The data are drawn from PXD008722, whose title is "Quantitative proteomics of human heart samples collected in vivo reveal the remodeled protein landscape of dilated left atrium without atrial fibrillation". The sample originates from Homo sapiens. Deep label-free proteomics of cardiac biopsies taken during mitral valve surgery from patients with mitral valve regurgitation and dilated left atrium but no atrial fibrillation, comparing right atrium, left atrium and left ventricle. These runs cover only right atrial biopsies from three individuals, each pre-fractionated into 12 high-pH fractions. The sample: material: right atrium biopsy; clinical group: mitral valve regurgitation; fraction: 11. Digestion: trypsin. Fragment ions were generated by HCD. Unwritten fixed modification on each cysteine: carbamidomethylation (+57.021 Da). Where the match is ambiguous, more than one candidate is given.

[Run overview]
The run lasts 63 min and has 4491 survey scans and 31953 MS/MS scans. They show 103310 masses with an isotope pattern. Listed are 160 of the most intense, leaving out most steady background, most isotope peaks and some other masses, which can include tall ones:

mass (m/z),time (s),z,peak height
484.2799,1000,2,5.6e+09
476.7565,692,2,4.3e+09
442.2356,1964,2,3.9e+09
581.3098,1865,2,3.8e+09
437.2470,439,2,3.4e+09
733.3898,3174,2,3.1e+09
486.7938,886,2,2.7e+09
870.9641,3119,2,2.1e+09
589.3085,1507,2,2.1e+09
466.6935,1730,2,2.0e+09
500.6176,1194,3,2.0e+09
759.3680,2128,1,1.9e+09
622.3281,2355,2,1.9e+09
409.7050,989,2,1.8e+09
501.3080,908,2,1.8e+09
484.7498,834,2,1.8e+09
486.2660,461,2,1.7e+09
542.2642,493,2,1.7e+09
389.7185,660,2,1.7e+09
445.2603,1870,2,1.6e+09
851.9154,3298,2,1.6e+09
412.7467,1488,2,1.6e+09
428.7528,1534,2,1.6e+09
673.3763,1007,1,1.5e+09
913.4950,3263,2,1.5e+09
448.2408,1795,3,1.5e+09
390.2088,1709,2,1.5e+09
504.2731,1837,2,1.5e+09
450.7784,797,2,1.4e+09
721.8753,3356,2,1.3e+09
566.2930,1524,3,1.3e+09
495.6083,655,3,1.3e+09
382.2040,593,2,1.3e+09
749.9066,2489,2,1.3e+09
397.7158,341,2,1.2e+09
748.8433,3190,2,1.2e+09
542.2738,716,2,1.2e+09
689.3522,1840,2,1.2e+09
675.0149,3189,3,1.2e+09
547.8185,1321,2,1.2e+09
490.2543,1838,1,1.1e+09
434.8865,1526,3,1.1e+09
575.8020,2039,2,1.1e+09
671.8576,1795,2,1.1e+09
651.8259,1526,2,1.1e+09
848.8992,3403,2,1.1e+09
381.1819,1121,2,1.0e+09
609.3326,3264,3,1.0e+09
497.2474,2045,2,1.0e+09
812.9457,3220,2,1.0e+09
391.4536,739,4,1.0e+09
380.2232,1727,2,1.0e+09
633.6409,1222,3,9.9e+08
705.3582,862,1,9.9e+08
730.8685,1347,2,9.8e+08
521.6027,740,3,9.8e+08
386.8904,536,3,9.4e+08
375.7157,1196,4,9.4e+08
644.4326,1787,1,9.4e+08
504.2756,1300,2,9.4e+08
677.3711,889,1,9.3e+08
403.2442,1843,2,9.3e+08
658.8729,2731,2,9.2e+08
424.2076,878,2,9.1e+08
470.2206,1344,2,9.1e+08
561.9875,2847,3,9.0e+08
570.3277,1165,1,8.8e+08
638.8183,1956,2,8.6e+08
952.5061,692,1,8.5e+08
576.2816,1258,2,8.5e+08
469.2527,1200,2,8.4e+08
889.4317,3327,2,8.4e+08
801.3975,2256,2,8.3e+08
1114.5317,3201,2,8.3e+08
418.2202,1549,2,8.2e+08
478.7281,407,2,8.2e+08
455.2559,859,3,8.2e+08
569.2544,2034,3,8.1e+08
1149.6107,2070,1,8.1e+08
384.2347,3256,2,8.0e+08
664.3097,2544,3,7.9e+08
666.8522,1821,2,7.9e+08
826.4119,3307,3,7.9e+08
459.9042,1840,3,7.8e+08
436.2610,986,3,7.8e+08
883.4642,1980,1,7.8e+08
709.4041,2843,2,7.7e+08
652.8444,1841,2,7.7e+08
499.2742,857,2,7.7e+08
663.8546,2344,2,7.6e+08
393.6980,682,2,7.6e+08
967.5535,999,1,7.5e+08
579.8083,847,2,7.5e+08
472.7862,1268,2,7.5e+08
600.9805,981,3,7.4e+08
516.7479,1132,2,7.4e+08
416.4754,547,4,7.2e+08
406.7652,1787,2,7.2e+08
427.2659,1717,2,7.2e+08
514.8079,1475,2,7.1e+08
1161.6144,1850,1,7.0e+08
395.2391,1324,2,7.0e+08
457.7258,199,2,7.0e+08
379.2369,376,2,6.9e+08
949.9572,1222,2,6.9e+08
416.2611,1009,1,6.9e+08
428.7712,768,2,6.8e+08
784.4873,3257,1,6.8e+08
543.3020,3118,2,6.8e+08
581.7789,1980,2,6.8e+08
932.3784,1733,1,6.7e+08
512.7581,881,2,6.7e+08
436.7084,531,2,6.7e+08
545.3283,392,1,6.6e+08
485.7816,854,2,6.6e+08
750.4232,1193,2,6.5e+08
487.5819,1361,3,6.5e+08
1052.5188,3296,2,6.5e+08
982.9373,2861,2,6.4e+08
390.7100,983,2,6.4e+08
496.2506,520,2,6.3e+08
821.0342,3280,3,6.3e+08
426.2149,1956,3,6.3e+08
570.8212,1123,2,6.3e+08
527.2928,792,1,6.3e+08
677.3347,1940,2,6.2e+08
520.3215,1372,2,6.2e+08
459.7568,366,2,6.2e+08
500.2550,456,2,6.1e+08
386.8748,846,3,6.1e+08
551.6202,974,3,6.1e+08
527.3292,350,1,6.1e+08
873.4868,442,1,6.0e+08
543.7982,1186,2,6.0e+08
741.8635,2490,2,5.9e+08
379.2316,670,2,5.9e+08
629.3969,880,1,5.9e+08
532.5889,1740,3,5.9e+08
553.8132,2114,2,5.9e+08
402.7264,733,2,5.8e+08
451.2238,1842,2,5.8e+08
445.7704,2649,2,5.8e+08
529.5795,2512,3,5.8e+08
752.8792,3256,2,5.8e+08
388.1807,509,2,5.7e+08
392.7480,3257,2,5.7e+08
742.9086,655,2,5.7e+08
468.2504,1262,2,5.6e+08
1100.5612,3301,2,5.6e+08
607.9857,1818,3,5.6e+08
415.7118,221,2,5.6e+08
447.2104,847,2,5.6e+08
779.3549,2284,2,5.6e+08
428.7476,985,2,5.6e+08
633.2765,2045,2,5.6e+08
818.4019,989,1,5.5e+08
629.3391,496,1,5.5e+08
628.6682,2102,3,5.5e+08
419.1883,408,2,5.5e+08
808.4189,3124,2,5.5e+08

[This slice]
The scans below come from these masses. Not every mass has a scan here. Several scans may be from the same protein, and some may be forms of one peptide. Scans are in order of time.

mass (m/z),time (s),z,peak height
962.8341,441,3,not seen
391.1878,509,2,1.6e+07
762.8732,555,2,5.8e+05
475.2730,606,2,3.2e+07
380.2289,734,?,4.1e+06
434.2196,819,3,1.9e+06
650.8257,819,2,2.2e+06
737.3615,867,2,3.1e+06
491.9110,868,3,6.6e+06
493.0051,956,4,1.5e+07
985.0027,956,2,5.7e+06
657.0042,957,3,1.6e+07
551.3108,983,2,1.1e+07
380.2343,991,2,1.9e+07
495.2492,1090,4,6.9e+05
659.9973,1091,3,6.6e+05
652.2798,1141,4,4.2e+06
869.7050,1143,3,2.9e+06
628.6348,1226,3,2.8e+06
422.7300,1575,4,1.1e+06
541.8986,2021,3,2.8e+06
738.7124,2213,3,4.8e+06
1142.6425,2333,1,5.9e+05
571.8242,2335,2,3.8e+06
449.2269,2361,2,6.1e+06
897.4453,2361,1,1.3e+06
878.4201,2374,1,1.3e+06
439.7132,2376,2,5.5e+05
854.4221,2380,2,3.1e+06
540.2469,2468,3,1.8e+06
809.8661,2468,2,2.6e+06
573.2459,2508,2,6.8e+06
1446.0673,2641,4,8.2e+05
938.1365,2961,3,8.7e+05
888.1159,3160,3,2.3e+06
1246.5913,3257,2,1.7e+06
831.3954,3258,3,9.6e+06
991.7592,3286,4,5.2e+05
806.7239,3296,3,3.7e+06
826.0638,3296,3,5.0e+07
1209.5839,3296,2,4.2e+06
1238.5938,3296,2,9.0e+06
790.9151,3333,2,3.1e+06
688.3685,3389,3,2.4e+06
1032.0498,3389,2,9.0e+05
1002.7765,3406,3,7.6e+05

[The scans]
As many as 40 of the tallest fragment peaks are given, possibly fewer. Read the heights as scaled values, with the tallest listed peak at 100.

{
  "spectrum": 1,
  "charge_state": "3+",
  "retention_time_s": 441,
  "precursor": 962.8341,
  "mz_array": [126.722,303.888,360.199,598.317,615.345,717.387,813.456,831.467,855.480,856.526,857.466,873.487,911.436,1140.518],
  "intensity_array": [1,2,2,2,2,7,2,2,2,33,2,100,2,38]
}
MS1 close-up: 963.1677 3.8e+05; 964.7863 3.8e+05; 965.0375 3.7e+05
Peak annotations: none made
Possible identities: none found

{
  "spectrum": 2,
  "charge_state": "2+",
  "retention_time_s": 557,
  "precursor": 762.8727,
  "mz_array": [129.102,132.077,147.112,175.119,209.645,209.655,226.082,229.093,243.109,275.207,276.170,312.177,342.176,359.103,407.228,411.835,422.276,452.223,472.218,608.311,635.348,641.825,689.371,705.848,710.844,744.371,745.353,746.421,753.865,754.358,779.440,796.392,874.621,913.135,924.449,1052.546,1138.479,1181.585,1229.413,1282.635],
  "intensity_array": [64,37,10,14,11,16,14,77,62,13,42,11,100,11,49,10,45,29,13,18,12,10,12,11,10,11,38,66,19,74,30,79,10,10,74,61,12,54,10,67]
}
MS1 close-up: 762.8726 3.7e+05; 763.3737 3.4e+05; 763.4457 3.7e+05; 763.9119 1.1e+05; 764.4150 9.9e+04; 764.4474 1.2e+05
Peak annotations: y1 +R at 175.12 | y3 +YN at 452.22 | y5 +GV at 608.31 | y7 +ST at 796.39 | y8 +Q at 924.45 | y9 +K at 1052.55 | y10 +E at 1181.59 | y11 +T at 1282.64 | y11^2 at 641.83 | y12^2 +Q at 705.85 | b2 +NQ at 243.11 | b2-NH3 at 226.08 | precursor-H2O^2 at 753.87 | precursor-NH3^2 at 754.36
Possible identities:
  NQTEKQSTGVYNR (prob. 99%)
From: Leiomodin-1 (LMOD1, P29536)

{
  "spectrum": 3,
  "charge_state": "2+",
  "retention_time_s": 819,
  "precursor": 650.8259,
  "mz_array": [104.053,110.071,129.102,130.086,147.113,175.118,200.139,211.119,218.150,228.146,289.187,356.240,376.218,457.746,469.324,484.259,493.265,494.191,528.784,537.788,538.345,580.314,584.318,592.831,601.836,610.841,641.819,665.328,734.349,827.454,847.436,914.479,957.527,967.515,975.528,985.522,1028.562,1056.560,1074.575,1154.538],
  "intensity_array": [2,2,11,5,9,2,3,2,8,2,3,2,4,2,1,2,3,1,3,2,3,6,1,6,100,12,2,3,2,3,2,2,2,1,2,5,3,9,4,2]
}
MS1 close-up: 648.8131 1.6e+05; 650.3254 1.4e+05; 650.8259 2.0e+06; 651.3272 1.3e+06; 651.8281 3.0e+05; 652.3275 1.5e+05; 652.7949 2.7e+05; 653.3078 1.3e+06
Peak annotations: y1 +K at 147.11 | y2 +A at 218.15 | y3 +A at 289.19 | y4 +S at 376.22 | y7 +SAM at 665.33 | b2 +AR at 228.15 | b3 +K at 356.24 | b4 +L at 469.32 | b11 at 1154.54 | y1-H2O at 129.10 | y1-NH3 at 130.09 | y2-H2O at 200.14 | y8-H3PO4 at 734.35 | y9-H3PO4 at 847.44 | y10-H3PO4 at 975.53 | b2-NH3 at 211.12 | b5-H3PO4 at 538.35 | b8-H3PO4 at 827.45 | b9-H3PO4 at 914.48 | b9-H3PO4^2 at 457.75 | b10-H3PO4 at 985.52 | b10-H3PO4^2 at 493.27 | b11-H3PO4 at 1056.56 | b11-H3PO4^2 at 528.78 | precursor-H3PO4^2 at 601.84 | precursor-H2O^2 at 641.82 | immonium M at 104.05
Possible identities:
  ARKLS[Phospho]SAMSAAK (prob. 95%)
From: Malate dehydrogenase, cytoplasmic (MDH1, P40925)

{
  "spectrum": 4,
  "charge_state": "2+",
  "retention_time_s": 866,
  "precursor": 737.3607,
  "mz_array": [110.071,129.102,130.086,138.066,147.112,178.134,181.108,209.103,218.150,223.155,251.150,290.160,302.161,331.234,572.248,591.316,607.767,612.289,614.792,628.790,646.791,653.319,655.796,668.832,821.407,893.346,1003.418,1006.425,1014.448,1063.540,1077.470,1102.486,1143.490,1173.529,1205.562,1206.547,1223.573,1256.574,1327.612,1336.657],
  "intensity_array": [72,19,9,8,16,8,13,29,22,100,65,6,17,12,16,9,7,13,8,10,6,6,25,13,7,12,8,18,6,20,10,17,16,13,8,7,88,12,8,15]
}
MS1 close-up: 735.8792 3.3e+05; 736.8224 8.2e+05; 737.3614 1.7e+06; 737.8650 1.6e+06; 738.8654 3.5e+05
Peak annotations: y1 +K at 147.11 | y2 +A at 218.15 | y3 +I at 331.23 | y5 +ME at 591.32 | y7 +TE at 821.41 | y10 +GGK at 1063.54 | y11 +C at 1223.57 | y11^2 at 612.29 | y12 +I at 1336.66 | y12^2 at 668.83 | b2 +HI at 251.15 | b6 at 653.32 | b9 +TEM at 1014.45 | b10 +E at 1143.49 | b10^2 at 572.25 | b11 +I at 1256.57 | b11^2 at 628.79 | b12 +A at 1327.61 | y1-H2O at 129.10 | y1-NH3 at 130.09 | y11-H2O at 1205.56 | y11-NH3 at 1206.55 | b12-NH3^2 at 655.80 | a2 at 223.16 | immonium H at 110.07
Possible identities:
  HICGGKTEMEIAK (prob. 99%)
From: Leiomodin-1 (LMOD1, P29536)

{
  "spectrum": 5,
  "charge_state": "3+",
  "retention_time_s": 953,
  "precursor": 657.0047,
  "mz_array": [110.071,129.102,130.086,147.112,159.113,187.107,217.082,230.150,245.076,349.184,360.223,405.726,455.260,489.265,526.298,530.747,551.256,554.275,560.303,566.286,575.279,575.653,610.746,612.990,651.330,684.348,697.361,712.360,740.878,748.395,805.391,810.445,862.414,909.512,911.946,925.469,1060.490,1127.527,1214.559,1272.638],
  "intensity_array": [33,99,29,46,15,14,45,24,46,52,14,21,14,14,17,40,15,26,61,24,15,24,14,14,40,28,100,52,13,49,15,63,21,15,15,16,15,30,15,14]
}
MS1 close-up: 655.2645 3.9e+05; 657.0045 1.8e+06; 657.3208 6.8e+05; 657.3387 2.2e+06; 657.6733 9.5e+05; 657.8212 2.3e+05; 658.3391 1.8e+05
Peak annotations: y1 +K at 147.11 | y3 +NV at 360.22 | y4 +E at 489.27 | y5 +A at 560.30 | y6 +H at 697.36 | y6^2 at 349.18 | y7 +L at 810.45 | y7^2 at 405.73 | y8 +V at 909.51 | y8^2 at 455.26 | y12^2 at 684.35 | y13^2 +K at 748.40 | b2 +DE at 245.08 | b9 at 1060.49 | b9^2 at 530.75 | b11 +VL at 1272.64 | b13^2 +HA at 740.88 | b14^2 +E at 805.39 | b15^2 +N at 862.41 | b16^2 +V at 911.95 | y1-H2O at 129.10 | y1-NH3 at 130.09 | a2 at 217.08 | precursor-NH3^3 at 651.33 | int TK at 230.15 | immonium H at 110.07
Possible identities:
  DETKKTQNDVLHAENVK (prob. 99%)
From: Radixin (RDX, P35241)

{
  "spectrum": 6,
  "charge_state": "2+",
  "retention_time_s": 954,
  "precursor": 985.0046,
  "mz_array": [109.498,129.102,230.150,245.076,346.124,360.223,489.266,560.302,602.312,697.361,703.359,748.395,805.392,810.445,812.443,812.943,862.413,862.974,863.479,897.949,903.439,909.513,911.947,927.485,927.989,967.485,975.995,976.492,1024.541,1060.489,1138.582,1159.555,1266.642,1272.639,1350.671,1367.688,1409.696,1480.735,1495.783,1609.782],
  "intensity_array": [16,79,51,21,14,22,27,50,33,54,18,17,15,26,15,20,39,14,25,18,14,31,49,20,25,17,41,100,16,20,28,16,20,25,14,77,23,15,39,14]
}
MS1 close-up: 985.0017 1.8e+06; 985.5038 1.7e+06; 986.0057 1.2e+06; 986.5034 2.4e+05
Same neutral mass as scan 5, in a different charge state and at about the same time. Shared peaks include scan 5's b16^2, y3, y4, y5, y6, y7, y8 and y13^2.
Peak annotations: y3 +NVK at 360.22 | y4 +E at 489.27 | y5 +A at 560.30 | y6 +H at 697.36 | y7 +L at 810.45 | y8 +V at 909.51 | y9 +D at 1024.54 | y10 +N at 1138.58 | y11 +Q at 1266.64 | y12 +T at 1367.69 | y13 +K at 1495.78 | y13^2 at 748.40 | y14^2 +K at 812.44 | y15^2 +T at 862.97 | y16^2 +E at 927.49 | b2 +DE at 245.08 | b3 +T at 346.12 | b5 +KK at 602.31 | b6 +T at 703.36 | b9 +QND at 1060.49 | b10 +V at 1159.56 | b11 +L at 1272.64 | b12 +H at 1409.70 | b13 +A at 1480.74 | b14 +E at 1609.78 | b14^2 at 805.39 | b15^2 +N at 862.41 | b16^2 +V at 911.95 | y1-H2O at 129.10 | y12-NH3 at 1350.67 | b16-NH3^2 at 903.44 | precursor-H2O^2 at 976.00 | precursor-NH3^2 at 976.49 | int TK at 230.15 | y14^2 M+1 at 812.94 | y15^2 M+1 at 863.48 | y16^2 M+1 at 927.99
Possible identities:
  DETKKTQNDVLHAENVK (prob. 99%)
From: Radixin (RDX, P35241)

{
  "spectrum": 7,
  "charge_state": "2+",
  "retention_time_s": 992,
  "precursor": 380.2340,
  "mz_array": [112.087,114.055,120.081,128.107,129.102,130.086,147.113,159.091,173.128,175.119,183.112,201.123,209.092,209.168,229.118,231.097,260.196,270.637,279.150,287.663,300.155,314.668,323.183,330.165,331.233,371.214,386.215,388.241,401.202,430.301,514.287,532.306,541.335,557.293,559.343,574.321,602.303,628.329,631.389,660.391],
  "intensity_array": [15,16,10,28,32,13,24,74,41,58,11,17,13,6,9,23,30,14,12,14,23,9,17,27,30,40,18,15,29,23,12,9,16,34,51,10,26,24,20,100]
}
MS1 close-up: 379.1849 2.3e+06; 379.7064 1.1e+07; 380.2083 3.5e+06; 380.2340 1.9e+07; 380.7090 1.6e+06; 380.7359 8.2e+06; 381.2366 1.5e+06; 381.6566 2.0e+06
Peak annotations: y1 +K at 147.11 | y2 +L at 260.20 | y3 +A at 331.23 | y4 +V at 430.30 | y5 +E at 559.34 | y6 +T at 660.39 | b2 +VT at 201.12 | b3 +E at 330.17 | y1-H2O at 129.10 | y1-NH3 at 130.09 | y5-H2O at 541.34 | b2-H2O at 183.11 | a2 at 173.13 | int EVA at 300.16 | int TEVA at 401.20
Possible identities:
  VTEVALK (prob. 99%)
From: A-kinase anchor protein 12 (AKAP12, Q02952)

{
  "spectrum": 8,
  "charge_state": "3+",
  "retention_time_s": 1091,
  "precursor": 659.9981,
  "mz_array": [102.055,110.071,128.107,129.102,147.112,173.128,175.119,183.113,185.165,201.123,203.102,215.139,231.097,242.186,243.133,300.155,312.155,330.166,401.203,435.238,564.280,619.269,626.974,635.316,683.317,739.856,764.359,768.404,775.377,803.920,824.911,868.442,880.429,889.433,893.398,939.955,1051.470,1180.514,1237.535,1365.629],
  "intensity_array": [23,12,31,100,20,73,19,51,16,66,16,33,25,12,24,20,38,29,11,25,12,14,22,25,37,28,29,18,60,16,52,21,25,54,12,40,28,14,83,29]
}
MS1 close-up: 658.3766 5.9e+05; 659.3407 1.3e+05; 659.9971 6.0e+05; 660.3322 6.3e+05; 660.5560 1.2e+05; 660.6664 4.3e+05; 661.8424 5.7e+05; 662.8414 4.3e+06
Against scan 7, this peptide measures about 1218.52 Da heavier. The peaks in common include scan 7's b2, b3 and y1.
Peak annotations: y1 +K at 147.11 | y3 +CK at 435.24 | y4 +E at 564.28 | y5 +A at 635.32 | y6 +E at 764.36 | y7 +E at 893.40 | y9 +GT at 1051.47 | y10 +E at 1180.51 | y11 +G at 1237.54 | y11^2 at 619.27 | y12 +K at 1365.63 | y12^2 at 683.32 | y13^2 +L at 739.86 | y14^2 +A at 775.38 | y15^2 +V at 824.91 | y16^2 +E at 889.43 | y17^2 +T at 939.96 | y17^3 at 626.97 | b2 +VT at 201.12 | b3 +E at 330.17 | y1-H2O at 129.10 | y16-H2O^2 at 880.43 | b2-H2O at 183.11 | b3-H2O at 312.16 | a2 at 173.13 | int TE-CO at 203.10 | int TE at 231.10 | int LK at 242.19 | int EVA at 300.16 | int TEVA at 401.20 | immonium E at 102.06
Possible identities:
  VTEVALKGEGTEEAECKK (prob. 99%)
From: A-kinase anchor protein 12 (AKAP12, Q02952)

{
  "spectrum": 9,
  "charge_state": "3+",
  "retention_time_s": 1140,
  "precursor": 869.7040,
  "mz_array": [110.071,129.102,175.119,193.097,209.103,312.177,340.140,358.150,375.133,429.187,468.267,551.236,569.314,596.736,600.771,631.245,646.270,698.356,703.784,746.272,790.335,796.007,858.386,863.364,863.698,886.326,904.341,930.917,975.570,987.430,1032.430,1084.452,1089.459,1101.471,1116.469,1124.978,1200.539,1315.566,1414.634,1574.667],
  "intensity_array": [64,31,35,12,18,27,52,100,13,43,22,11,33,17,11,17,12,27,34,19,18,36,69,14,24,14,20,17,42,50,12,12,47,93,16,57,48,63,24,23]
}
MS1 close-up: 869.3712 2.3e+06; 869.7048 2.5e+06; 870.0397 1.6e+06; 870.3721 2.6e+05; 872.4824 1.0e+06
Peak annotations: y1 +R at 175.12 | y2 +H at 312.18 | y4 +GV at 468.27 | y5 +T at 569.31 | y6 +E at 698.36 | y7 +C at 858.39 | y8 +E at 987.43 | y9 +N at 1101.47 | y9^2 at 551.24 | y10 +V at 1200.54 | y10^2 at 600.77 | y11 +D at 1315.57 | y12 +V at 1414.63 | y13 +C at 1574.67 | y16^2 +GTK at 930.92 | y19^2 +SDD at 1089.46 | y20^2 +A at 1124.98 | y21^3 +H at 796.01 | b3 +GYH at 358.15 | b4 +A at 429.19 | b6 +SD at 631.25 | b7 +D at 746.27 | b9 +GT at 904.34 | b10 +K at 1032.43 | b11^2 +C at 596.74 | b12^2 +V at 646.27 | b13^2 +D at 703.78 | y9-NH3 at 1084.45 | y20-NH3^2 at 1116.47 | b3-H2O at 340.14 | b9-H2O at 886.33 | a2 at 193.10 | precursor-H2O^3 at 863.36 | precursor-NH3^3 at 863.70 | int HA at 209.10 | int CVD at 375.13 | immonium H at 110.07
Possible identities:
  GYHASDDGTKCVDVNECETGVHR isolated at M+1 (prob. 99%)
From: Fibulin-2 (FBLN2, P98095)

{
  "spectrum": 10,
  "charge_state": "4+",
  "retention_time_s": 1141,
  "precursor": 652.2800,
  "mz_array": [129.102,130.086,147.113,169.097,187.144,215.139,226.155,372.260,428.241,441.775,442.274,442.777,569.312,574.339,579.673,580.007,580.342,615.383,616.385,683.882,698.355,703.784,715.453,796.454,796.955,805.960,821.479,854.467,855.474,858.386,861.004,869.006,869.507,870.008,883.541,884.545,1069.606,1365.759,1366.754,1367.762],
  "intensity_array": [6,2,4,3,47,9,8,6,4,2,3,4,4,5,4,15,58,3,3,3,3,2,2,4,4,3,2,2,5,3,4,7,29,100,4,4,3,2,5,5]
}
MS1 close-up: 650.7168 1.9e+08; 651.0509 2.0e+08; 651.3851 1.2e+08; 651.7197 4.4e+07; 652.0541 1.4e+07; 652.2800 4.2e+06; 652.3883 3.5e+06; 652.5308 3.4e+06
Peak annotations: y5 at 569.31 | y6 +E at 698.36 | y7 +C at 858.39 | b13^2 at 703.78
Possible identities:
  GYHASDDGTKCVDVNECETGVHR (prob. 60%)
From: Fibulin-2 (FBLN2, P98095), if the peptide is right

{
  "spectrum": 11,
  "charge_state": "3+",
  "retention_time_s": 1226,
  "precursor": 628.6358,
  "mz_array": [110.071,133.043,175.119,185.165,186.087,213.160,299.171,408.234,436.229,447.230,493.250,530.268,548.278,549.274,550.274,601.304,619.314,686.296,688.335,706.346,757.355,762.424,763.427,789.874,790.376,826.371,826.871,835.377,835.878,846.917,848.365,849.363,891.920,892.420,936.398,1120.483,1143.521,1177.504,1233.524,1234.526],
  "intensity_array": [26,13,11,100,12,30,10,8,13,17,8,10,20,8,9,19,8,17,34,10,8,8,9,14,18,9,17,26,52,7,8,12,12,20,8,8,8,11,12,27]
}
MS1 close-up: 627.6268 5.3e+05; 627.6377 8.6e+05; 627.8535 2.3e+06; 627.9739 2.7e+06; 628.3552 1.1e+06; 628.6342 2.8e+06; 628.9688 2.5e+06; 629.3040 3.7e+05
Peak annotations: none made
Possible identities: unknown

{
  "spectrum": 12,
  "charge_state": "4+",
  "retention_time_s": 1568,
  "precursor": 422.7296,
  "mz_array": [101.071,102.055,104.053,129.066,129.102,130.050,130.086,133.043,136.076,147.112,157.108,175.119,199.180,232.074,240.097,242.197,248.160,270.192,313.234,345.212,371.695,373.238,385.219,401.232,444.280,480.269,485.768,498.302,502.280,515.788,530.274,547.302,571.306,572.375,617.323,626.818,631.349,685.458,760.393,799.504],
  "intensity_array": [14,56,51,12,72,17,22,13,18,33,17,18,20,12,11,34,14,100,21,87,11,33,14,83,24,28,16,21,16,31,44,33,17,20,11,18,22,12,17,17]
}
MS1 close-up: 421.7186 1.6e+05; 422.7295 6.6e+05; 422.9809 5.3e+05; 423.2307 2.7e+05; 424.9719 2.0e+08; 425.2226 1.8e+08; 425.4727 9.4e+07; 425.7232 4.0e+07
Peak annotations: y1 +K at 147.11 | y2 +T at 248.16 | y3 +P at 345.21 | y4 +V at 444.28 | y5 +K at 572.38 | y6 +I at 685.46 | y7 +N at 799.50 | y8^2 +C at 480.27 | y9^2 +A at 515.79 | b2 +RL at 270.19 | b3 +M at 401.23 | b4 +E at 530.27 | y1-H2O at 129.10 | y1-NH3 at 130.09 | y10-NH3^2 at 571.31 | a2 at 242.20 | a3 at 373.24 | a4 at 502.28 | int AC at 232.07 | immonium Q at 101.07 | immonium E at 102.06 | immonium M at 104.05 | immonium C(cam) at 133.04
Possible identities:
  RLMEQACNIKVPTK (prob. 99%)
From: Rab GTPase-activating protein 1-like (RABGAP1L, Q5R372)

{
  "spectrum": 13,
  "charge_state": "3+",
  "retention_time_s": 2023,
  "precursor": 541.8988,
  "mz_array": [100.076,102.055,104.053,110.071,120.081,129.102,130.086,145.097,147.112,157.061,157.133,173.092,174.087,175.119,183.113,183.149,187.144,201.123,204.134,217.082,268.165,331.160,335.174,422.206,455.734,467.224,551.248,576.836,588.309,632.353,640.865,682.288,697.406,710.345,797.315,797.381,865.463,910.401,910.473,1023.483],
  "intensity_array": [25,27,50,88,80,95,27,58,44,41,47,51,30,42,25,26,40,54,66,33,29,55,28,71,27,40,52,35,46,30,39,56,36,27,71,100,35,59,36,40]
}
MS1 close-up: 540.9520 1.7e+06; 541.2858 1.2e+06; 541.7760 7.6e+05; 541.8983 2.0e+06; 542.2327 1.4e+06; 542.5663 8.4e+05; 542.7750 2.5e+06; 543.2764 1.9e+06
Peak annotations: y1 +K at 147.11 | y2 +G at 204.13 | y3 +M at 335.17 | y4 +S at 422.21 | y5 +E at 551.25 | y6 +M at 682.29 | y7 +D at 797.32 | y8 +L at 910.40 | y9 +L at 1023.48 | y1-H2O at 129.10 | y1-NH3 at 130.09 | a2 at 174.09 | immonium E at 102.06 | immonium M at 104.05 | immonium H at 110.07
Possible identities:
  NSDM[Oxidation]HLLDMESMGK (prob. 99%)
From: Rab GTPase-activating protein 1-like (RABGAP1L, Q5R372)

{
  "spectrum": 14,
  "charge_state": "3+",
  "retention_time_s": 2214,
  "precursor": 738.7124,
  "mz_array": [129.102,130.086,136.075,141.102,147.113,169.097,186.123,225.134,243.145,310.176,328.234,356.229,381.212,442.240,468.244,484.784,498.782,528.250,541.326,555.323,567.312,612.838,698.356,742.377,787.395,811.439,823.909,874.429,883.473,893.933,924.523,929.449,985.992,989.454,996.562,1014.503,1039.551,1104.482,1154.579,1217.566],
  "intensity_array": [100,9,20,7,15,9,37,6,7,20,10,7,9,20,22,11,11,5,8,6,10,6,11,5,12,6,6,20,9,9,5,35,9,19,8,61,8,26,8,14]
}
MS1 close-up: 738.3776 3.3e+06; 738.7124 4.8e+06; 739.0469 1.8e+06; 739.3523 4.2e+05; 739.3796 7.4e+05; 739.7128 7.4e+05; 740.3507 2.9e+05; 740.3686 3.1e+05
Peak annotations: y1 +K at 147.11 | y2 +Y at 310.18 | y3 +A at 381.21 | y4 +S at 468.24 | y5 +V at 567.31 | y7 +GY at 787.40 | y8 +S at 874.43 | y9 +D at 989.45 | y10 +D at 1104.48 | y11 +L at 1217.57 | y16^2 at 893.93 | y17^2 +A at 929.45 | y18^2 +I at 985.99 | y19^2 +G at 1014.50 | b2 +GK at 186.12 | b3 +G at 243.15 | b4 +I at 356.23 | b9 at 883.47 | b9^2 at 442.24 | b10 +I at 996.56 | b10^2 at 498.78 | b11^2 +L at 555.32 | b12^2 +D at 612.84 | b15^2 +DSG at 742.38 | b16^2 +Y at 823.91 | y1-H2O at 129.10 | y1-NH3 at 130.09 | b2-NH3 at 169.10 | b3-H2O at 225.13 | a4 at 328.23 | immonium Y at 136.08
Possible identities:
  GKGIAGRQDILDDSGYVSAYK isolated at M+1 (prob. 99%)
From: Tubulin polymerization-promoting protein family member 3 (TPPP3, Q9BW30)

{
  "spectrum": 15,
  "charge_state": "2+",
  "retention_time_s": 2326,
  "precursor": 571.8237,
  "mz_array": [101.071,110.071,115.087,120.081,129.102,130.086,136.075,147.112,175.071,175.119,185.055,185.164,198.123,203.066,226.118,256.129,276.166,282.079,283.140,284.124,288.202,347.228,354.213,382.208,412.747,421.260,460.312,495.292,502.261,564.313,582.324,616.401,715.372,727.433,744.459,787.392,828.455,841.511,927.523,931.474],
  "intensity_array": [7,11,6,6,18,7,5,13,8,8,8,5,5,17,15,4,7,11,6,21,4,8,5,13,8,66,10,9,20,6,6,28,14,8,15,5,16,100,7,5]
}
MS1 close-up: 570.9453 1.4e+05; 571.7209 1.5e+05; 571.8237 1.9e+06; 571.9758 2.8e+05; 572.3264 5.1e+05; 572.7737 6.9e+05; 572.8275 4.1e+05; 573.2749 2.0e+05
Peak annotations: y1 +K at 147.11 | y3 +SL at 347.23 | y4 +I at 460.31 | y6 +GV at 616.40 | y7 +Q at 744.46 | y8 +P at 841.51 | y8^2 at 421.26 | b2 +DS at 203.07 | y1-H2O at 129.10 | y1-NH3 at 130.09 | y7-NH3 at 727.43 | y8-NH3^2 at 412.75 | b2-H2O at 185.06 | b3-H2O at 284.12 | a2 at 175.07 | int PQ-CO at 198.12 | int PQ at 226.12 | int PQG at 283.14 | int VPQG at 382.21 | int PQGVI at 495.29 | int PQGVIS at 582.32 | immonium Q at 101.07
Possible identities:
  DSVPQGVISLK (prob. 99%)
From: Long-chain fatty acid transport protein 6 (SLC27A6, Q9Y2P4)
Likely interfering peptide: STQAATQVVLNVPETR (3+, m/z 571.98): y1 at 175.12 | y2 at 276.17 | y4 at 502.26 | y6 at 715.37 | b8 at 787.39 | y7 at 828.46 | y8 at 927.52

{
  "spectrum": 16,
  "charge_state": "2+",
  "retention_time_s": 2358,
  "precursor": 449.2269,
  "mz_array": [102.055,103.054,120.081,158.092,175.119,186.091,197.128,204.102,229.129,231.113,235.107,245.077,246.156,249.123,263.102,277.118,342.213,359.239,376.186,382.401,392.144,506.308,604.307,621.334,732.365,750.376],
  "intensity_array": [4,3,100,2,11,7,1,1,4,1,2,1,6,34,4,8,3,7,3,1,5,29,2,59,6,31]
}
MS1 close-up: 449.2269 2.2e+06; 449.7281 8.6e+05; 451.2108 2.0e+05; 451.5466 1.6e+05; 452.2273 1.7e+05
Peak annotations: y1 +R at 175.12 | y2 +A at 246.16 | y3 +L at 359.24 | y4 +F at 506.31 | y5 +D at 621.33 | y6 +E at 750.38 | b2 +FE at 277.12 | b3 +D at 392.14 | y1-NH3 at 158.09 | y2-NH3 at 229.13 | y3-NH3 at 342.21 | y5-NH3 at 604.31 | y6-H2O at 732.37 | a2 at 249.12 | int DF-CO at 235.11 | int ED at 245.08 | int DF at 263.10 | int DFL at 376.19 | immonium E at 102.06 | immonium F at 120.08
Possible identities:
  FEDFLAR (prob. 99%)
From: 2-oxoglutarate dehydrogenase-like, mitochondrial (OGDHL, Q9ULD0)

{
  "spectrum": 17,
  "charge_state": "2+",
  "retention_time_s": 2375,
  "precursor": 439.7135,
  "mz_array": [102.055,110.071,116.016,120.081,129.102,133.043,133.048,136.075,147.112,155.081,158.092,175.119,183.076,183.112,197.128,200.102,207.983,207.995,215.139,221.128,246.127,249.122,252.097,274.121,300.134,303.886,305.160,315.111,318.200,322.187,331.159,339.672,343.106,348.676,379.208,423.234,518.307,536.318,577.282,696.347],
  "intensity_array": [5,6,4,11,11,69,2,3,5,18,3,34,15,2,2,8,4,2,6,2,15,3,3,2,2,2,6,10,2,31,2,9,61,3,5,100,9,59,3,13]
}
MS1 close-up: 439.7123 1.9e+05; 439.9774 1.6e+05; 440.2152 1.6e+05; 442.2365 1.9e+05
Peak annotations: y1 +R at 175.12 | y2 +F at 322.19 | y3 +T at 423.23 | y4 +L at 536.32 | y5 +C at 696.35 | y5^2 at 348.68 | b2 +[Gln->pyro-Glu]-QA at 183.08 | b3 +C at 343.11 | y1-NH3 at 158.09 | y2-NH3 at 305.16 | y4-H2O at 518.31 | y5-H2O^2 at 339.67 | a2 at 155.08 | a3 at 315.11 | int LT-H2O at 197.13 | int LT at 215.14 | int TF-CO at 221.13 | int CL-CO at 246.13 | int TF at 249.12 | int CL at 274.12 | immonium F at 120.08 | immonium C(cam) at 133.04
Possible identities:
  [Gln->pyro-Glu]-QACLTFR (prob. 99%)
From: 2-aminoethanethiol dioxygenase (ADO, Q96SZ5)

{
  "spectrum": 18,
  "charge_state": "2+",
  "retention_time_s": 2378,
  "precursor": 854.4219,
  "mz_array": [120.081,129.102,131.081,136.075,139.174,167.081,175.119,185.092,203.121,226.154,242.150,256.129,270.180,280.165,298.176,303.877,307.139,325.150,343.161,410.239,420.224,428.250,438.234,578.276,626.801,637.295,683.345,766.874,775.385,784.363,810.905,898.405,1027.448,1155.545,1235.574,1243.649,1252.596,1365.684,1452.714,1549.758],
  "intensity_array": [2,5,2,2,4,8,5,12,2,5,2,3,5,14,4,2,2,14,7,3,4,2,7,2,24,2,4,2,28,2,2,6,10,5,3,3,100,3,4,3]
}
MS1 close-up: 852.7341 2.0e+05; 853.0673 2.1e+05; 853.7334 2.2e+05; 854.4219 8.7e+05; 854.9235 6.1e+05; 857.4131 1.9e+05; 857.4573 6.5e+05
Peak annotations: y1 +R at 175.12 | y7 at 898.41 | y8 +E at 1027.45 | y9 +K at 1155.55 | y9^2 at 578.28 | y10 +P at 1252.60 | y10^2 at 626.80 | y11 +I at 1365.68 | y11^2 at 683.35 | y12 +S at 1452.71 | y13 +P at 1549.76 | y13^2 at 775.39 | y14^2 +A at 810.91 | b3 +SAP at 256.13 | b4 +S at 343.16 | y10-NH3 at 1235.57 | y13-NH3^2 at 766.87 | b4-H2O at 325.15 | b5-H2O at 438.23 | a2 at 131.08 | int PS-H2O at 167.08 | int PS at 185.09 | int PK at 226.15 | int PSI-H2O at 280.17 | int PSI at 298.18 | immonium F at 120.08
Possible identities:
  SAPSIPKEN[Deamidated]FSCLTR (prob. 55%)
From: Malate dehydrogenase, cytoplasmic (MDH1, P40925), if the peptide is right

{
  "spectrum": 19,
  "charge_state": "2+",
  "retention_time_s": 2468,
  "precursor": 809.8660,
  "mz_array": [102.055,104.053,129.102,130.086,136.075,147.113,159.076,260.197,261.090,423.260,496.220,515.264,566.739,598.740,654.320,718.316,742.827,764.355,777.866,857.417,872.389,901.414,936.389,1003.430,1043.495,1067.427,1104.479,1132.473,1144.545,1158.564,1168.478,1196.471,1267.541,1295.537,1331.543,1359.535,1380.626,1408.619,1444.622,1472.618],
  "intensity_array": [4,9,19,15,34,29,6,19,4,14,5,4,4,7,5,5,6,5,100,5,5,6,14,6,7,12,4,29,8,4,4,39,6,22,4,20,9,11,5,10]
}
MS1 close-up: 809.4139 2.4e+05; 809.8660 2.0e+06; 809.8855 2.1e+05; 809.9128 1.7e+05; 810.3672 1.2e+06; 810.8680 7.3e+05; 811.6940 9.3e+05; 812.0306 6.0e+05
Peak annotations: y1 +K at 147.11 | y2 +L at 260.20 | y3 +Y at 423.26 | y7 at 901.41 | b6 at 718.32 | b8 +SM at 936.39 | b9 +M at 1067.43 | b10 +E at 1196.47 | b10^2 at 598.74 | b11 +Y at 1359.54 | b12 +L at 1472.62 | y1-H2O at 129.10 | y1-NH3 at 130.09 | b6-CH4SO at 654.32 | b8-CH4SO at 872.39 | b9-CH4SO at 1003.43 | b10-CH4SO at 1132.47 | b11-CH4SO at 1295.54 | b12-CH4SO at 1408.62 | a10 at 1168.48 | a11 at 1331.54 | a12 at 1444.62 | precursor-CH4SO^2 at 777.87 | int ME at 261.09 | immonium E at 102.06 | immonium M at 104.05 | immonium Y at 136.08
Possible identities:
  GM[Oxidation]LREDSMMEYLK (prob. 99%)
From: Radixin (RDX, P35241)

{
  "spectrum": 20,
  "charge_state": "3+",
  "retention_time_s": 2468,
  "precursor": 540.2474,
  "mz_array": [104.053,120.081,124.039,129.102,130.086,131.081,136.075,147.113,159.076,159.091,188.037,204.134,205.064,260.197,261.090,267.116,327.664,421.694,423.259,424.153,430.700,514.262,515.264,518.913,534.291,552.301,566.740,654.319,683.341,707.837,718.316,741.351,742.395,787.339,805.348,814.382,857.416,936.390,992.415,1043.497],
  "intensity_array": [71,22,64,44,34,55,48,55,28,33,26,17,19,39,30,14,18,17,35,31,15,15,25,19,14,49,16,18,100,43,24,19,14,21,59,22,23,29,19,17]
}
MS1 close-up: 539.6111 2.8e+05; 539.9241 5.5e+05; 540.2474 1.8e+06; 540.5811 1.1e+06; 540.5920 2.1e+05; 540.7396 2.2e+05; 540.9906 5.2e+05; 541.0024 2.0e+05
Same neutral mass as scan 19, in a different charge state and at about the same time. Shared peaks include scan 19's b6, b8, y1, y2 and y3.
Peak annotations: y1 +K at 147.11 | y2 +L at 260.20 | y3 +Y at 423.26 | y4 +E at 552.30 | y5 +M at 683.34 | y6 +M at 814.38 | y11^2 at 707.84 | b2 +GM[Oxidation] at 205.06 | b6 at 718.32 | b7 +S at 805.35 | b8 +M at 936.39 | y1-H2O at 129.10 | y1-NH3 at 130.09 | y4-H2O at 534.29 | b6-CH4SO at 654.32 | b7-CH4SO at 741.35 | b7-H2O at 787.34 | precursor-CH4SO^3 at 518.91 | int ME at 261.09 | int MEY at 424.15 | int LRED at 514.26 | immonium M at 104.05 | immonium Y at 136.08
Possible identities:
  GM[Oxidation]LREDSMMEYLK (prob. 99%)
From: Radixin (RDX, P35241)

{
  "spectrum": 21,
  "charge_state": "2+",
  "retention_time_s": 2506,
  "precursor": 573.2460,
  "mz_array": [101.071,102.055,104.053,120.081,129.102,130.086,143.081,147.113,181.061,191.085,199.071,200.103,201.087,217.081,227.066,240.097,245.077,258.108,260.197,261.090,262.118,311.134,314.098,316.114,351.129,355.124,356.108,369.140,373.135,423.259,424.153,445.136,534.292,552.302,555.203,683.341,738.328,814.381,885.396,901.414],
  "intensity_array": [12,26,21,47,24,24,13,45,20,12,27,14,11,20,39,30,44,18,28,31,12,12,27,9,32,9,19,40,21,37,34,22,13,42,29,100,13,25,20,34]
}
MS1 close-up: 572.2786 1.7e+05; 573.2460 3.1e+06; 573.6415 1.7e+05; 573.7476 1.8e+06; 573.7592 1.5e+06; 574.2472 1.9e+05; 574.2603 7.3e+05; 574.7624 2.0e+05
Against scan 19, the neutral mass is about 473.24 Da lighter. Shared peaks include scan 19's y1, y2, y3 and y7. Shifted by that mass: scan 19's b6 to 245.08 (b2 here).
Peak annotations: y1 +K at 147.11 | y2 +L at 260.20 | y3 +Y at 423.26 | y4 +E at 552.30 | y5 +M at 683.34 | y6 +M at 814.38 | y7 +S at 901.41 | b2 +ED at 245.08 | y1-H2O at 129.10 | y1-NH3 at 130.09 | y4-H2O at 534.29 | b2-H2O at 227.07 | b3-H2O at 314.10 | b4-H2O at 445.14 | a1 at 102.06 | a2 at 217.08 | int ME at 261.09 | int MEY at 424.15 | immonium M at 104.05
Possible identities:
  EDSMMEYLK (prob. 99%)
From: Radixin (RDX, P35241)

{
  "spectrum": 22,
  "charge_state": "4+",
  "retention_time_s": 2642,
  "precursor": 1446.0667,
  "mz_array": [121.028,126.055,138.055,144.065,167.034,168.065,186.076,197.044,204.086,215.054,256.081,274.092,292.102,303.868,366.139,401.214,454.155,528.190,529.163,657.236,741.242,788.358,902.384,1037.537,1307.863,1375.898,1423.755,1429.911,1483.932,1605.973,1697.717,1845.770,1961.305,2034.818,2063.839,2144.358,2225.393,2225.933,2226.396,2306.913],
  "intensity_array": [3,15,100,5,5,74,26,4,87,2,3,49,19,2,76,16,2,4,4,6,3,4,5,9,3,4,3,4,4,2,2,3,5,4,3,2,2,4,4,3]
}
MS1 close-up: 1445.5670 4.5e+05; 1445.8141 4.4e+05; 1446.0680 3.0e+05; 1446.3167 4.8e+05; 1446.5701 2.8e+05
Peak annotations: none made
Possible identities: not identified

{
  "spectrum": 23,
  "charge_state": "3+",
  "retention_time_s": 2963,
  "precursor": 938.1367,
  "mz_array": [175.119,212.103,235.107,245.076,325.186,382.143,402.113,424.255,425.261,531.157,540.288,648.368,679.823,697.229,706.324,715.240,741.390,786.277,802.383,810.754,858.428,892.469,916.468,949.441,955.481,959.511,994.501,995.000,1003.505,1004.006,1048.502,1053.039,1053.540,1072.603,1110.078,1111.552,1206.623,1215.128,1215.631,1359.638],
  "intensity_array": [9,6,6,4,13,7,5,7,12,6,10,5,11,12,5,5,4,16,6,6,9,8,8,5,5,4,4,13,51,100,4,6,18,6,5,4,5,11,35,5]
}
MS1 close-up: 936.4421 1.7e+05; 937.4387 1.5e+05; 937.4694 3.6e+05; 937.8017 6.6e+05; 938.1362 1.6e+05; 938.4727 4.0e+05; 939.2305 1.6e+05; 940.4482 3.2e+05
Peak annotations: none made
Possible identities: not identified

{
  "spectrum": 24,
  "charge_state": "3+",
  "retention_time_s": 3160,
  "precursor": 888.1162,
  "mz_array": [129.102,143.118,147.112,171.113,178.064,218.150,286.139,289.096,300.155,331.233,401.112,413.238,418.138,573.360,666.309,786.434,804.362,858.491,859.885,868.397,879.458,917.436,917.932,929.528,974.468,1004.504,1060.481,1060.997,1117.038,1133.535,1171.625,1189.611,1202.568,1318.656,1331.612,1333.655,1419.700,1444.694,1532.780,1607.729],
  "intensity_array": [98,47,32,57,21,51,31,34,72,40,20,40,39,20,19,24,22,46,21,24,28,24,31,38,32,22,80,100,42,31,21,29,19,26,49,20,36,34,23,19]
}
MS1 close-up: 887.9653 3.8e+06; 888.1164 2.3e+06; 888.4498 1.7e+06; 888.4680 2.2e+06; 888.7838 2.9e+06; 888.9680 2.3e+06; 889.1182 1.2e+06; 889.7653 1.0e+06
Peak annotations: y1 +K at 147.11 | y8 at 786.43 | y12 at 1171.63 | y1-H2O at 129.10
Possible identities:
  SKEEAFDAICQLVAGKEPAN[Deamidated]VGVTK (prob. 40%)
From: Tubulin polymerization-promoting protein family member 3 (TPPP3, Q9BW30), if the peptide is right

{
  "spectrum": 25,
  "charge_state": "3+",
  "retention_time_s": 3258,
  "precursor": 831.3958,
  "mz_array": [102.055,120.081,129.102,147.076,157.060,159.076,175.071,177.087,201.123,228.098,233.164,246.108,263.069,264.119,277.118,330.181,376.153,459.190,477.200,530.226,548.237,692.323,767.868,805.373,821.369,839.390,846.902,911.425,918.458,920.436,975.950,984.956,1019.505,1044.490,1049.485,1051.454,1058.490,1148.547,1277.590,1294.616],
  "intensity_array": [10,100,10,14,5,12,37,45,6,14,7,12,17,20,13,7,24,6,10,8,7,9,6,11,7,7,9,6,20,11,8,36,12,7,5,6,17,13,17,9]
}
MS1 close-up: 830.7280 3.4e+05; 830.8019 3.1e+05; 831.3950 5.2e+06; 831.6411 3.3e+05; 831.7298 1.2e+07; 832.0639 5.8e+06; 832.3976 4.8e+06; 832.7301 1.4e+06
Peak annotations: y2 +SA at 177.09 | y3 +S at 264.12 | b2 +M[Oxidation]D at 263.07 | b3 +L at 376.15 | b4 +T at 477.20 | b5 +A at 548.24 | b7 +KE at 805.37 | b8 +L at 918.46 | b9 +T at 1019.51 | b10 +E at 1148.55 | b11 +E at 1277.59 | b13^2 +KE at 767.87 | b15^2 +SA at 846.90 | b16^2 +F at 920.44 | b17^2 +E at 984.96 | b18^2 +F at 1058.49 | y2-H2O at 159.08 | y3-H2O at 246.11 | b4-H2O at 459.19 | b5-H2O at 530.23 | b16-H2O^2 at 911.43 | b17-H2O^2 at 975.95 | b18-H2O^2 at 1049.49 | int SS-CO at 147.08 | int SS-H2O at 157.06 | int SS at 175.07 | int LS at 201.12 | int FE at 277.12 | immonium E at 102.06 | immonium F at 120.08
Possible identities:
  M[Oxidation]DLTAKELTEEKESAFEFLSSA (prob. 99%)
From: Malate dehydrogenase, cytoplasmic (MDH1, P40925)

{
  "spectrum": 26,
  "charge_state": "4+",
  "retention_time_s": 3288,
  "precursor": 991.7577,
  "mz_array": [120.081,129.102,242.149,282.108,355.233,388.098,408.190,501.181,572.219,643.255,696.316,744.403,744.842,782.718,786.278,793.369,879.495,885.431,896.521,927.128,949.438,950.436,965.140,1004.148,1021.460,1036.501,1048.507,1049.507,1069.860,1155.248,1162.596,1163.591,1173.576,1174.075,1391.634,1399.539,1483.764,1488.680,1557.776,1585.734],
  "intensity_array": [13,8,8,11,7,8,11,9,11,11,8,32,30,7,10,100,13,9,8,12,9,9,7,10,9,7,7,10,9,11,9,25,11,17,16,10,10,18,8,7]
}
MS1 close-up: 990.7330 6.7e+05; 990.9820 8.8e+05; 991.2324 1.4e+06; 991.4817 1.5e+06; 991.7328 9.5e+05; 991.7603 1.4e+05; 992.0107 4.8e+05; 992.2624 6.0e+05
Peak annotations: y3 +CTK at 408.19 | y9 at 1021.46 | y12 +PCL at 1391.63 | y12^2 at 696.32 | y13 +P at 1488.68 | y13^2 at 744.84 | y14 +P at 1585.73 | y14^2 at 793.37 | b2 +QL at 242.15 | b3 +L at 355.23 | b8 at 896.52 | y1-H2O at 129.10 | b8-NH3 at 879.50
Possible identities:
  QLLQTVNVPIIDGAKEVSSLEGSPPPCLGQEEAVCTK (prob. 60%)
From: A-kinase anchor protein 12 (AKAP12, Q02952), if the peptide is right

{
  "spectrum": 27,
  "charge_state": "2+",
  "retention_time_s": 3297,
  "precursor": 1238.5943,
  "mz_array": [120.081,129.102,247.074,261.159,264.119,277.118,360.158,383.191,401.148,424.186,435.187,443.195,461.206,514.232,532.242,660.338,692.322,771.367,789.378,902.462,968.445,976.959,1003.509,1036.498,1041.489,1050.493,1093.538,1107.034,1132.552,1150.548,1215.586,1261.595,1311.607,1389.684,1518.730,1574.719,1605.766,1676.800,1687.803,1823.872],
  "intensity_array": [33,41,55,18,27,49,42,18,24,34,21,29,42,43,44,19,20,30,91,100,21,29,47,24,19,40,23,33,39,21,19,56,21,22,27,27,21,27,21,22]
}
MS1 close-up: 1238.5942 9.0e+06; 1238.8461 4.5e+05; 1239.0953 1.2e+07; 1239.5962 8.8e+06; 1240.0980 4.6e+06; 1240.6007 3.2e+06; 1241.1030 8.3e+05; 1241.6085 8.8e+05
Against scan 25, this peptide measures about 15.99 Da lighter. Shared peaks include scan 25's y3. Moved by the same mass: scan 25's b2 to 247.07, b3 to 360.16, b4 to 461.21, b5 to 532.24, b7 to 789.38.
Peak annotations: y3 +SSA at 264.12 | y11 at 1215.59 | y14 +TEE at 1574.72 | y15 +L at 1687.80 | b2 +MD at 247.07 | b3 +L at 360.16 | b4 +T at 461.21 | b5 +A at 532.24 | b6 +K at 660.34 | b7 +E at 789.38 | b8 +L at 902.46 | b9 +T at 1003.51 | b10 +E at 1132.55 | b11 +E at 1261.60 | b12 +K at 1389.68 | b13 +E at 1518.73 | b14 +S at 1605.77 | b15 +A at 1676.80 | b16 +F at 1823.87 | b17^2 +E at 976.96 | b18^2 +F at 1050.49 | b19^2 +L at 1107.03 | b20^2 +S at 1150.55 | b4-H2O at 443.20 | b5-H2O at 514.23 | b7-H2O at 771.37 | b17-NH3^2 at 968.45 | b18-H2O^2 at 1041.49 | int FL at 261.16 | int FE at 277.12 | int FEF at 424.19 | int ESAF at 435.19 | immonium F at 120.08
Possible identities:
  MDLTAKELTEEKESAFEFLSSA (prob. 99%)
From: Malate dehydrogenase, cytoplasmic (MDH1, P40925)

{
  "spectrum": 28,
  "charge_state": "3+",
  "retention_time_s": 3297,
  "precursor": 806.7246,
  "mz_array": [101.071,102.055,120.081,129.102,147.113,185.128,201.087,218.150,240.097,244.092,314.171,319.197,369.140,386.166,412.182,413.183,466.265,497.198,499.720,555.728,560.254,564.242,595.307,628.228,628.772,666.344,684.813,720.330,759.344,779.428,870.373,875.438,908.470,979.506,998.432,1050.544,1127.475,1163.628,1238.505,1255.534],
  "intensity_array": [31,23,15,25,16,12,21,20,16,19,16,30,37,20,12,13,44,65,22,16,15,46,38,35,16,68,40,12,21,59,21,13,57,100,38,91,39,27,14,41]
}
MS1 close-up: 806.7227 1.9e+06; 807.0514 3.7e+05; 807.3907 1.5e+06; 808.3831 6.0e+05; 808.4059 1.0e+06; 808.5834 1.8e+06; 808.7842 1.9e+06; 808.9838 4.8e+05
Peak annotations: y1 +K at 147.11 | y2 +A at 218.15 | y3 +T at 319.20 | y4 +F at 466.27 | y5 +E at 595.31 | y6 +A at 666.34 | y7 +L at 779.43 | y8 +E at 908.47 | y9 +A at 979.51 | y10 +A at 1050.54 | y11 +L at 1163.63 | b4 at 369.14 | b5 +Q at 497.20 | b8 +MKN at 870.37 | b9 +Q at 998.43 | b9^2 at 499.72 | b10 +E at 1127.48 | b10^2 at 564.24 | b11 +Q at 1255.53 | b12^2 +L at 684.81 | b13^2 +A at 720.33 | y1-H2O at 129.10 | b10-NH3^2 at 555.73 | b11-NH3 at 1238.51 | int LA at 185.13 | int AE at 201.09 | int DQ at 244.09 | int AEL at 314.17 | int QEQ at 386.17 | immonium Q at 101.07 | immonium E at 102.06 | immonium F at 120.08
Possible identities:
  [Gln->pyro-Glu]-QAADQMKNQEQLAAELAEFTAK (prob. 99%)
From: Radixin (RDX, P35241)

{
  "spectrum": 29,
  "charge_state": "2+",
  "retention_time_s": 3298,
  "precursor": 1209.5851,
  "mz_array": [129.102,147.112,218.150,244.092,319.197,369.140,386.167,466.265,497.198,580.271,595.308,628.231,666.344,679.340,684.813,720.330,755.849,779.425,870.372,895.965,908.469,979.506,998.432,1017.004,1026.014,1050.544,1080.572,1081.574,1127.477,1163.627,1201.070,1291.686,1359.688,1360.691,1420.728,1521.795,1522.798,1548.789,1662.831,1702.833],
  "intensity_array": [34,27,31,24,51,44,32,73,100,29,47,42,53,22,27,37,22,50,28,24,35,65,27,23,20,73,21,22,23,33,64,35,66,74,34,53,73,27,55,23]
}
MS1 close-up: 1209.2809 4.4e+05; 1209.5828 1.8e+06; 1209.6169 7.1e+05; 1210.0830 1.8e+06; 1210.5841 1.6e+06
The same neutral mass as scan 28, at another charge and at about the same time. Recurring here: that scan's y4, y5, y6, y7, y8, y9, y10 and y11.
Peak annotations: y1 +K at 147.11 | y2 +A at 218.15 | y3 +T at 319.20 | y4 +F at 466.27 | y5 +E at 595.31 | y6 +A at 666.34 | y7 +L at 779.43 | y8 +E at 908.47 | y9 +A at 979.51 | y10 +A at 1050.54 | y11 +L at 1163.63 | y12 +Q at 1291.69 | y13 +E at 1420.73 | y14 +Q at 1548.79 | y15 +N at 1662.83 | y16^2 +K at 895.97 | b4 at 369.14 | b5 +Q at 497.20 | b8 +MKN at 870.37 | b9 +Q at 998.43 | b10 +E at 1127.48 | b12^2 +QL at 684.81 | b13^2 +A at 720.33 | b14^2 +A at 755.85 | y1-H2O at 129.10 | y18-NH3^2 at 1017.00 | precursor-NH3^2 at 1201.07 | int DQ at 244.09 | int QEQ at 386.17
Possible identities:
  [Gln->pyro-Glu]-QAADQMKNQEQLAAELAEFTAK (prob. 99%)
From: Radixin (RDX, P35241)

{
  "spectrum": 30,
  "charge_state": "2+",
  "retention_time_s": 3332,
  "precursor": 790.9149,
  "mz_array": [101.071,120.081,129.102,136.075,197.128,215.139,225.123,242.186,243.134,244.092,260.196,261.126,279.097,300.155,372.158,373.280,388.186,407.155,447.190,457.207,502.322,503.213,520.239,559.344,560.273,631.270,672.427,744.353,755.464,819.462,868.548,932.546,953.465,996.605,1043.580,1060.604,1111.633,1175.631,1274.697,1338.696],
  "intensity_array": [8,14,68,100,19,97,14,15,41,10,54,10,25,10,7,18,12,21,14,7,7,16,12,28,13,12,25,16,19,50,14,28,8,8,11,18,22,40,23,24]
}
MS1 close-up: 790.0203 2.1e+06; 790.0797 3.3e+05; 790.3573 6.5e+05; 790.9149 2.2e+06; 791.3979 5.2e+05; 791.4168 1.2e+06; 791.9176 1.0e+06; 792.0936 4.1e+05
Peak annotations: y2 +KL at 260.20 | y3 +I at 373.28 | y4 +E at 502.32 | y5 +G at 559.34 | y6 +L at 672.43 | y7 +M[Oxidation] at 819.46 | y8 +I at 932.55 | y9 +Q at 1060.60 | y10 +D at 1175.63 | y11 +Y at 1338.70 | b2 +EL at 243.13 | y2-H2O at 242.19 | y7-CH4SO at 755.46 | y8-CH4SO at 868.55 | y9-CH4SO at 996.61 | y9-NH3 at 1043.58 | y10-CH4SO at 1111.63 | y11-CH4SO at 1274.70 | b2-H2O at 225.12 | b3-H2O at 388.19 | b4-H2O at 503.21 | b5-H2O at 631.27 | b6-H2O at 744.35 | a2 at 215.14 | int DQ at 244.09 | int IM[Oxidation] at 261.13 | int YD at 279.10 | int LGE at 300.16 | int YDQ at 407.16 | int M[Oxidation]LGE at 447.19 | int LYDQ at 520.24 | immonium Q at 101.07 | immonium Y at 136.08
Possible identities:
  ELYDQIM[Oxidation]LGEIKL (prob. 99%)
From: Long-chain fatty acid transport protein 6 (SLC27A6, Q9Y2P4)

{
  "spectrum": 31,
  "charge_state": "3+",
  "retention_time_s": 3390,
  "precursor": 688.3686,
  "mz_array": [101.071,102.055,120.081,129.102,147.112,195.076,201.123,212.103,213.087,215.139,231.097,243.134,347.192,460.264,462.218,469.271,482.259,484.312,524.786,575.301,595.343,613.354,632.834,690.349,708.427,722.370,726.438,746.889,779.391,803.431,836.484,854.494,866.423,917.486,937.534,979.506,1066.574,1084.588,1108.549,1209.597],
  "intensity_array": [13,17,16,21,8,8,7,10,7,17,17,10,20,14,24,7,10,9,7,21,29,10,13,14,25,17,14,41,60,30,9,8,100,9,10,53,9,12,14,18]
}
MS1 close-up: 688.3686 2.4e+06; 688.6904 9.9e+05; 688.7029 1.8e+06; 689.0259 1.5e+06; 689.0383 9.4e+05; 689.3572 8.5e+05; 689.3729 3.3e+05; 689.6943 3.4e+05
Peak annotations: y1 +K at 147.11 | y3 +AQ[Deamidated] at 347.19 | y4 +D at 462.22 | y5 +L at 575.30 | y6 +F at 722.37 | y7 +G at 779.39 | y8 +S at 866.42 | y9 +L at 979.51 | y10 +E at 1108.55 | y11 +T at 1209.60 | b2 +EL at 243.13 | b5 +KEL at 613.35 | b6 +L at 726.44 | b7 +Q at 854.49 | b9 +TE at 1084.59 | y1-H2O at 129.10 | b4-H2O at 482.26 | b5-H2O at 595.34 | b6-H2O at 708.43 | b7-H2O at 836.48 | b8-H2O at 937.53 | b8-H2O^2 at 469.27 | b9-H2O at 1066.57 | a1 at 102.06 | a2 at 215.14 | int LS at 201.12 | int TE-H2O at 213.09 | int TE at 231.10 | int LKEL at 484.31 | immonium Q at 101.07 | immonium F at 120.08
Possible identities:
  ELKELLQTELSGFLDAQ[Deamidated]K (prob. 98%)
From: Protein S100-A1 (S100A1, P23297)

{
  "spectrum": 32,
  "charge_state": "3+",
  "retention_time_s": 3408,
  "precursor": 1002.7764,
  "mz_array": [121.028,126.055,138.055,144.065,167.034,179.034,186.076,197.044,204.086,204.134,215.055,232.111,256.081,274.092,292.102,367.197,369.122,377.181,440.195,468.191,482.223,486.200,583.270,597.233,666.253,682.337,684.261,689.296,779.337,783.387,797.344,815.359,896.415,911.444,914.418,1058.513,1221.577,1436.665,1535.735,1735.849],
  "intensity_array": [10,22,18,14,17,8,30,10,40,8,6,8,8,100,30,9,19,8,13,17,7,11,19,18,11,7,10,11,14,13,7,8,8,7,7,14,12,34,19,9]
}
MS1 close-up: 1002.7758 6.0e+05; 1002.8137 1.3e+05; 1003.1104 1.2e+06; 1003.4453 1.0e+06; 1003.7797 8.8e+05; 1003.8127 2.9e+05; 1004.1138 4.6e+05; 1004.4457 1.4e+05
Peak annotations: none made
Possible identities: unassigned

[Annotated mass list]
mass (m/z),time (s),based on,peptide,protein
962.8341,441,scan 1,unlabelled,-
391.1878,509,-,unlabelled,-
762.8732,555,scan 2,NQTEKQSTGVYNR,LMOD1
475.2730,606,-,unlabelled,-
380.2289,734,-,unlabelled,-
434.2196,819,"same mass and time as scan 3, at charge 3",ARKLS[Phospho]SAMSAAK,MDH1
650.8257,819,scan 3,ARKLS[Phospho]SAMSAAK,MDH1
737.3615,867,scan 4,HICGGKTEMEIAK,LMOD1
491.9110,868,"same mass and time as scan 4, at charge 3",HICGGKTEMEIAK,LMOD1
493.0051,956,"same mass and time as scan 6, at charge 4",DETKKTQNDVLHAENVK,RDX
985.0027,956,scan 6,DETKKTQNDVLHAENVK,RDX
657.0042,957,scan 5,DETKKTQNDVLHAENVK,RDX
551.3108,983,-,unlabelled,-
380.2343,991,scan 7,VTEVALK,AKAP12
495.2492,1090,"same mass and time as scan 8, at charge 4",VTEVALKGEGTEEAECKK,AKAP12
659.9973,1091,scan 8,VTEVALKGEGTEEAECKK,AKAP12
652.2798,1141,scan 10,GYHASDDGTKCVDVNECETGVHR (uncertain),"FBLN2, if the peptide is right"
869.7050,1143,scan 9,GYHASDDGTKCVDVNECETGVHR isolated at M+1,FBLN2
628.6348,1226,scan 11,unlabelled,-
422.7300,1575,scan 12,RLMEQACNIKVPTK,RABGAP1L
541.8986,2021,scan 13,NSDM[Oxidation]HLLDMESMGK,RABGAP1L
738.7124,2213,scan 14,GKGIAGRQDILDDSGYVSAYK isolated at M+1,TPPP3
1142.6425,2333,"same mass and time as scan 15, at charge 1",DSVPQGVISLK,SLC27A6
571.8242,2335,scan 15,DSVPQGVISLK,SLC27A6
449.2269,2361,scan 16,FEDFLAR,OGDHL
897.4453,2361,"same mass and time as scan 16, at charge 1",FEDFLAR,OGDHL
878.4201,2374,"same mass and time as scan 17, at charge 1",[Gln->pyro-Glu]-QACLTFR,ADO
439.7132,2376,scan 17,[Gln->pyro-Glu]-QACLTFR,ADO
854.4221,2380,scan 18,SAPSIPKEN[Deamidated]FSCLTR (uncertain),"MDH1, if the peptide is right"
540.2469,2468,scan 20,GM[Oxidation]LREDSMMEYLK,RDX
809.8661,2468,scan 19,GM[Oxidation]LREDSMMEYLK,RDX
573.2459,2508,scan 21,EDSMMEYLK,RDX
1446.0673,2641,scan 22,unlabelled,-
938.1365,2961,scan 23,unlabelled,-
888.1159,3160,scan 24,SKEEAFDAICQLVAGKEPAN[Deamidated]VGVTK (only a guess),"TPPP3, if the peptide is right"
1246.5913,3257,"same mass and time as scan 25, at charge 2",M[Oxidation]DLTAKELTEEKESAFEFLSSA,MDH1
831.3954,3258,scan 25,M[Oxidation]DLTAKELTEEKESAFEFLSSA,MDH1
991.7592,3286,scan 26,QLLQTVNVPIIDGAKEVSSLEGSPPPCLGQEEAVCTK (uncertain),"AKAP12, if the peptide is right"
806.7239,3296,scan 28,[Gln->pyro-Glu]-QAADQMKNQEQLAAELAEFTAK,RDX
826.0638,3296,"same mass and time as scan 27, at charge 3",MDLTAKELTEEKESAFEFLSSA,MDH1
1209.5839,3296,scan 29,[Gln->pyro-Glu]-QAADQMKNQEQLAAELAEFTAK,RDX
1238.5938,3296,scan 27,MDLTAKELTEEKESAFEFLSSA,MDH1
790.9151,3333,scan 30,ELYDQIM[Oxidation]LGEIKL,SLC27A6
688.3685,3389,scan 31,ELKELLQTELSGFLDAQ[Deamidated]K,S100A1
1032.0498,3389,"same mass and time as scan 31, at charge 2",ELKELLQTELSGFLDAQ[Deamidated]K,S100A1
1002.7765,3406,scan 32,unlabelled,-

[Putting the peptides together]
- Scans 2 and 4: 2 peptides of Leiomodin-1 (LMOD1, P29536). These scans cover residues 53-65 and 427-439 of its 600 residues.
- Scans 3, 25 and 27: 2 peptides of Malate dehydrogenase, cytoplasmic (MDH1, P40925). These scans cover residues 237-248 and 313-334 of its 334 residues. Scan 18 may belong here too.
- Scans 5, 6, 19, 20, 21, 28 and 29: 4 peptides of Radixin (RDX, P35241). These scans cover residues 181-193, 406-427 and 540-556 of its 583 residues.
- Scans 7 and 8: 2 peptides of A-kinase anchor protein 12 (AKAP12, Q02952). These scans cover residues 1299-1316 of its 1782 residues. Scan 26 may belong here too.
- Scans 12 and 13: 2 peptides of Rab GTPase-activating protein 1-like (RABGAP1L, Q5R372). These scans cover residues 343-356 and 771-784 of its 815 residues.
- Scans 15 and 30: 2 peptides of Long-chain fatty acid transport protein 6 (SLC27A6, Q9Y2P4). These scans cover residues 184-194 and 607-619 of its 619 residues.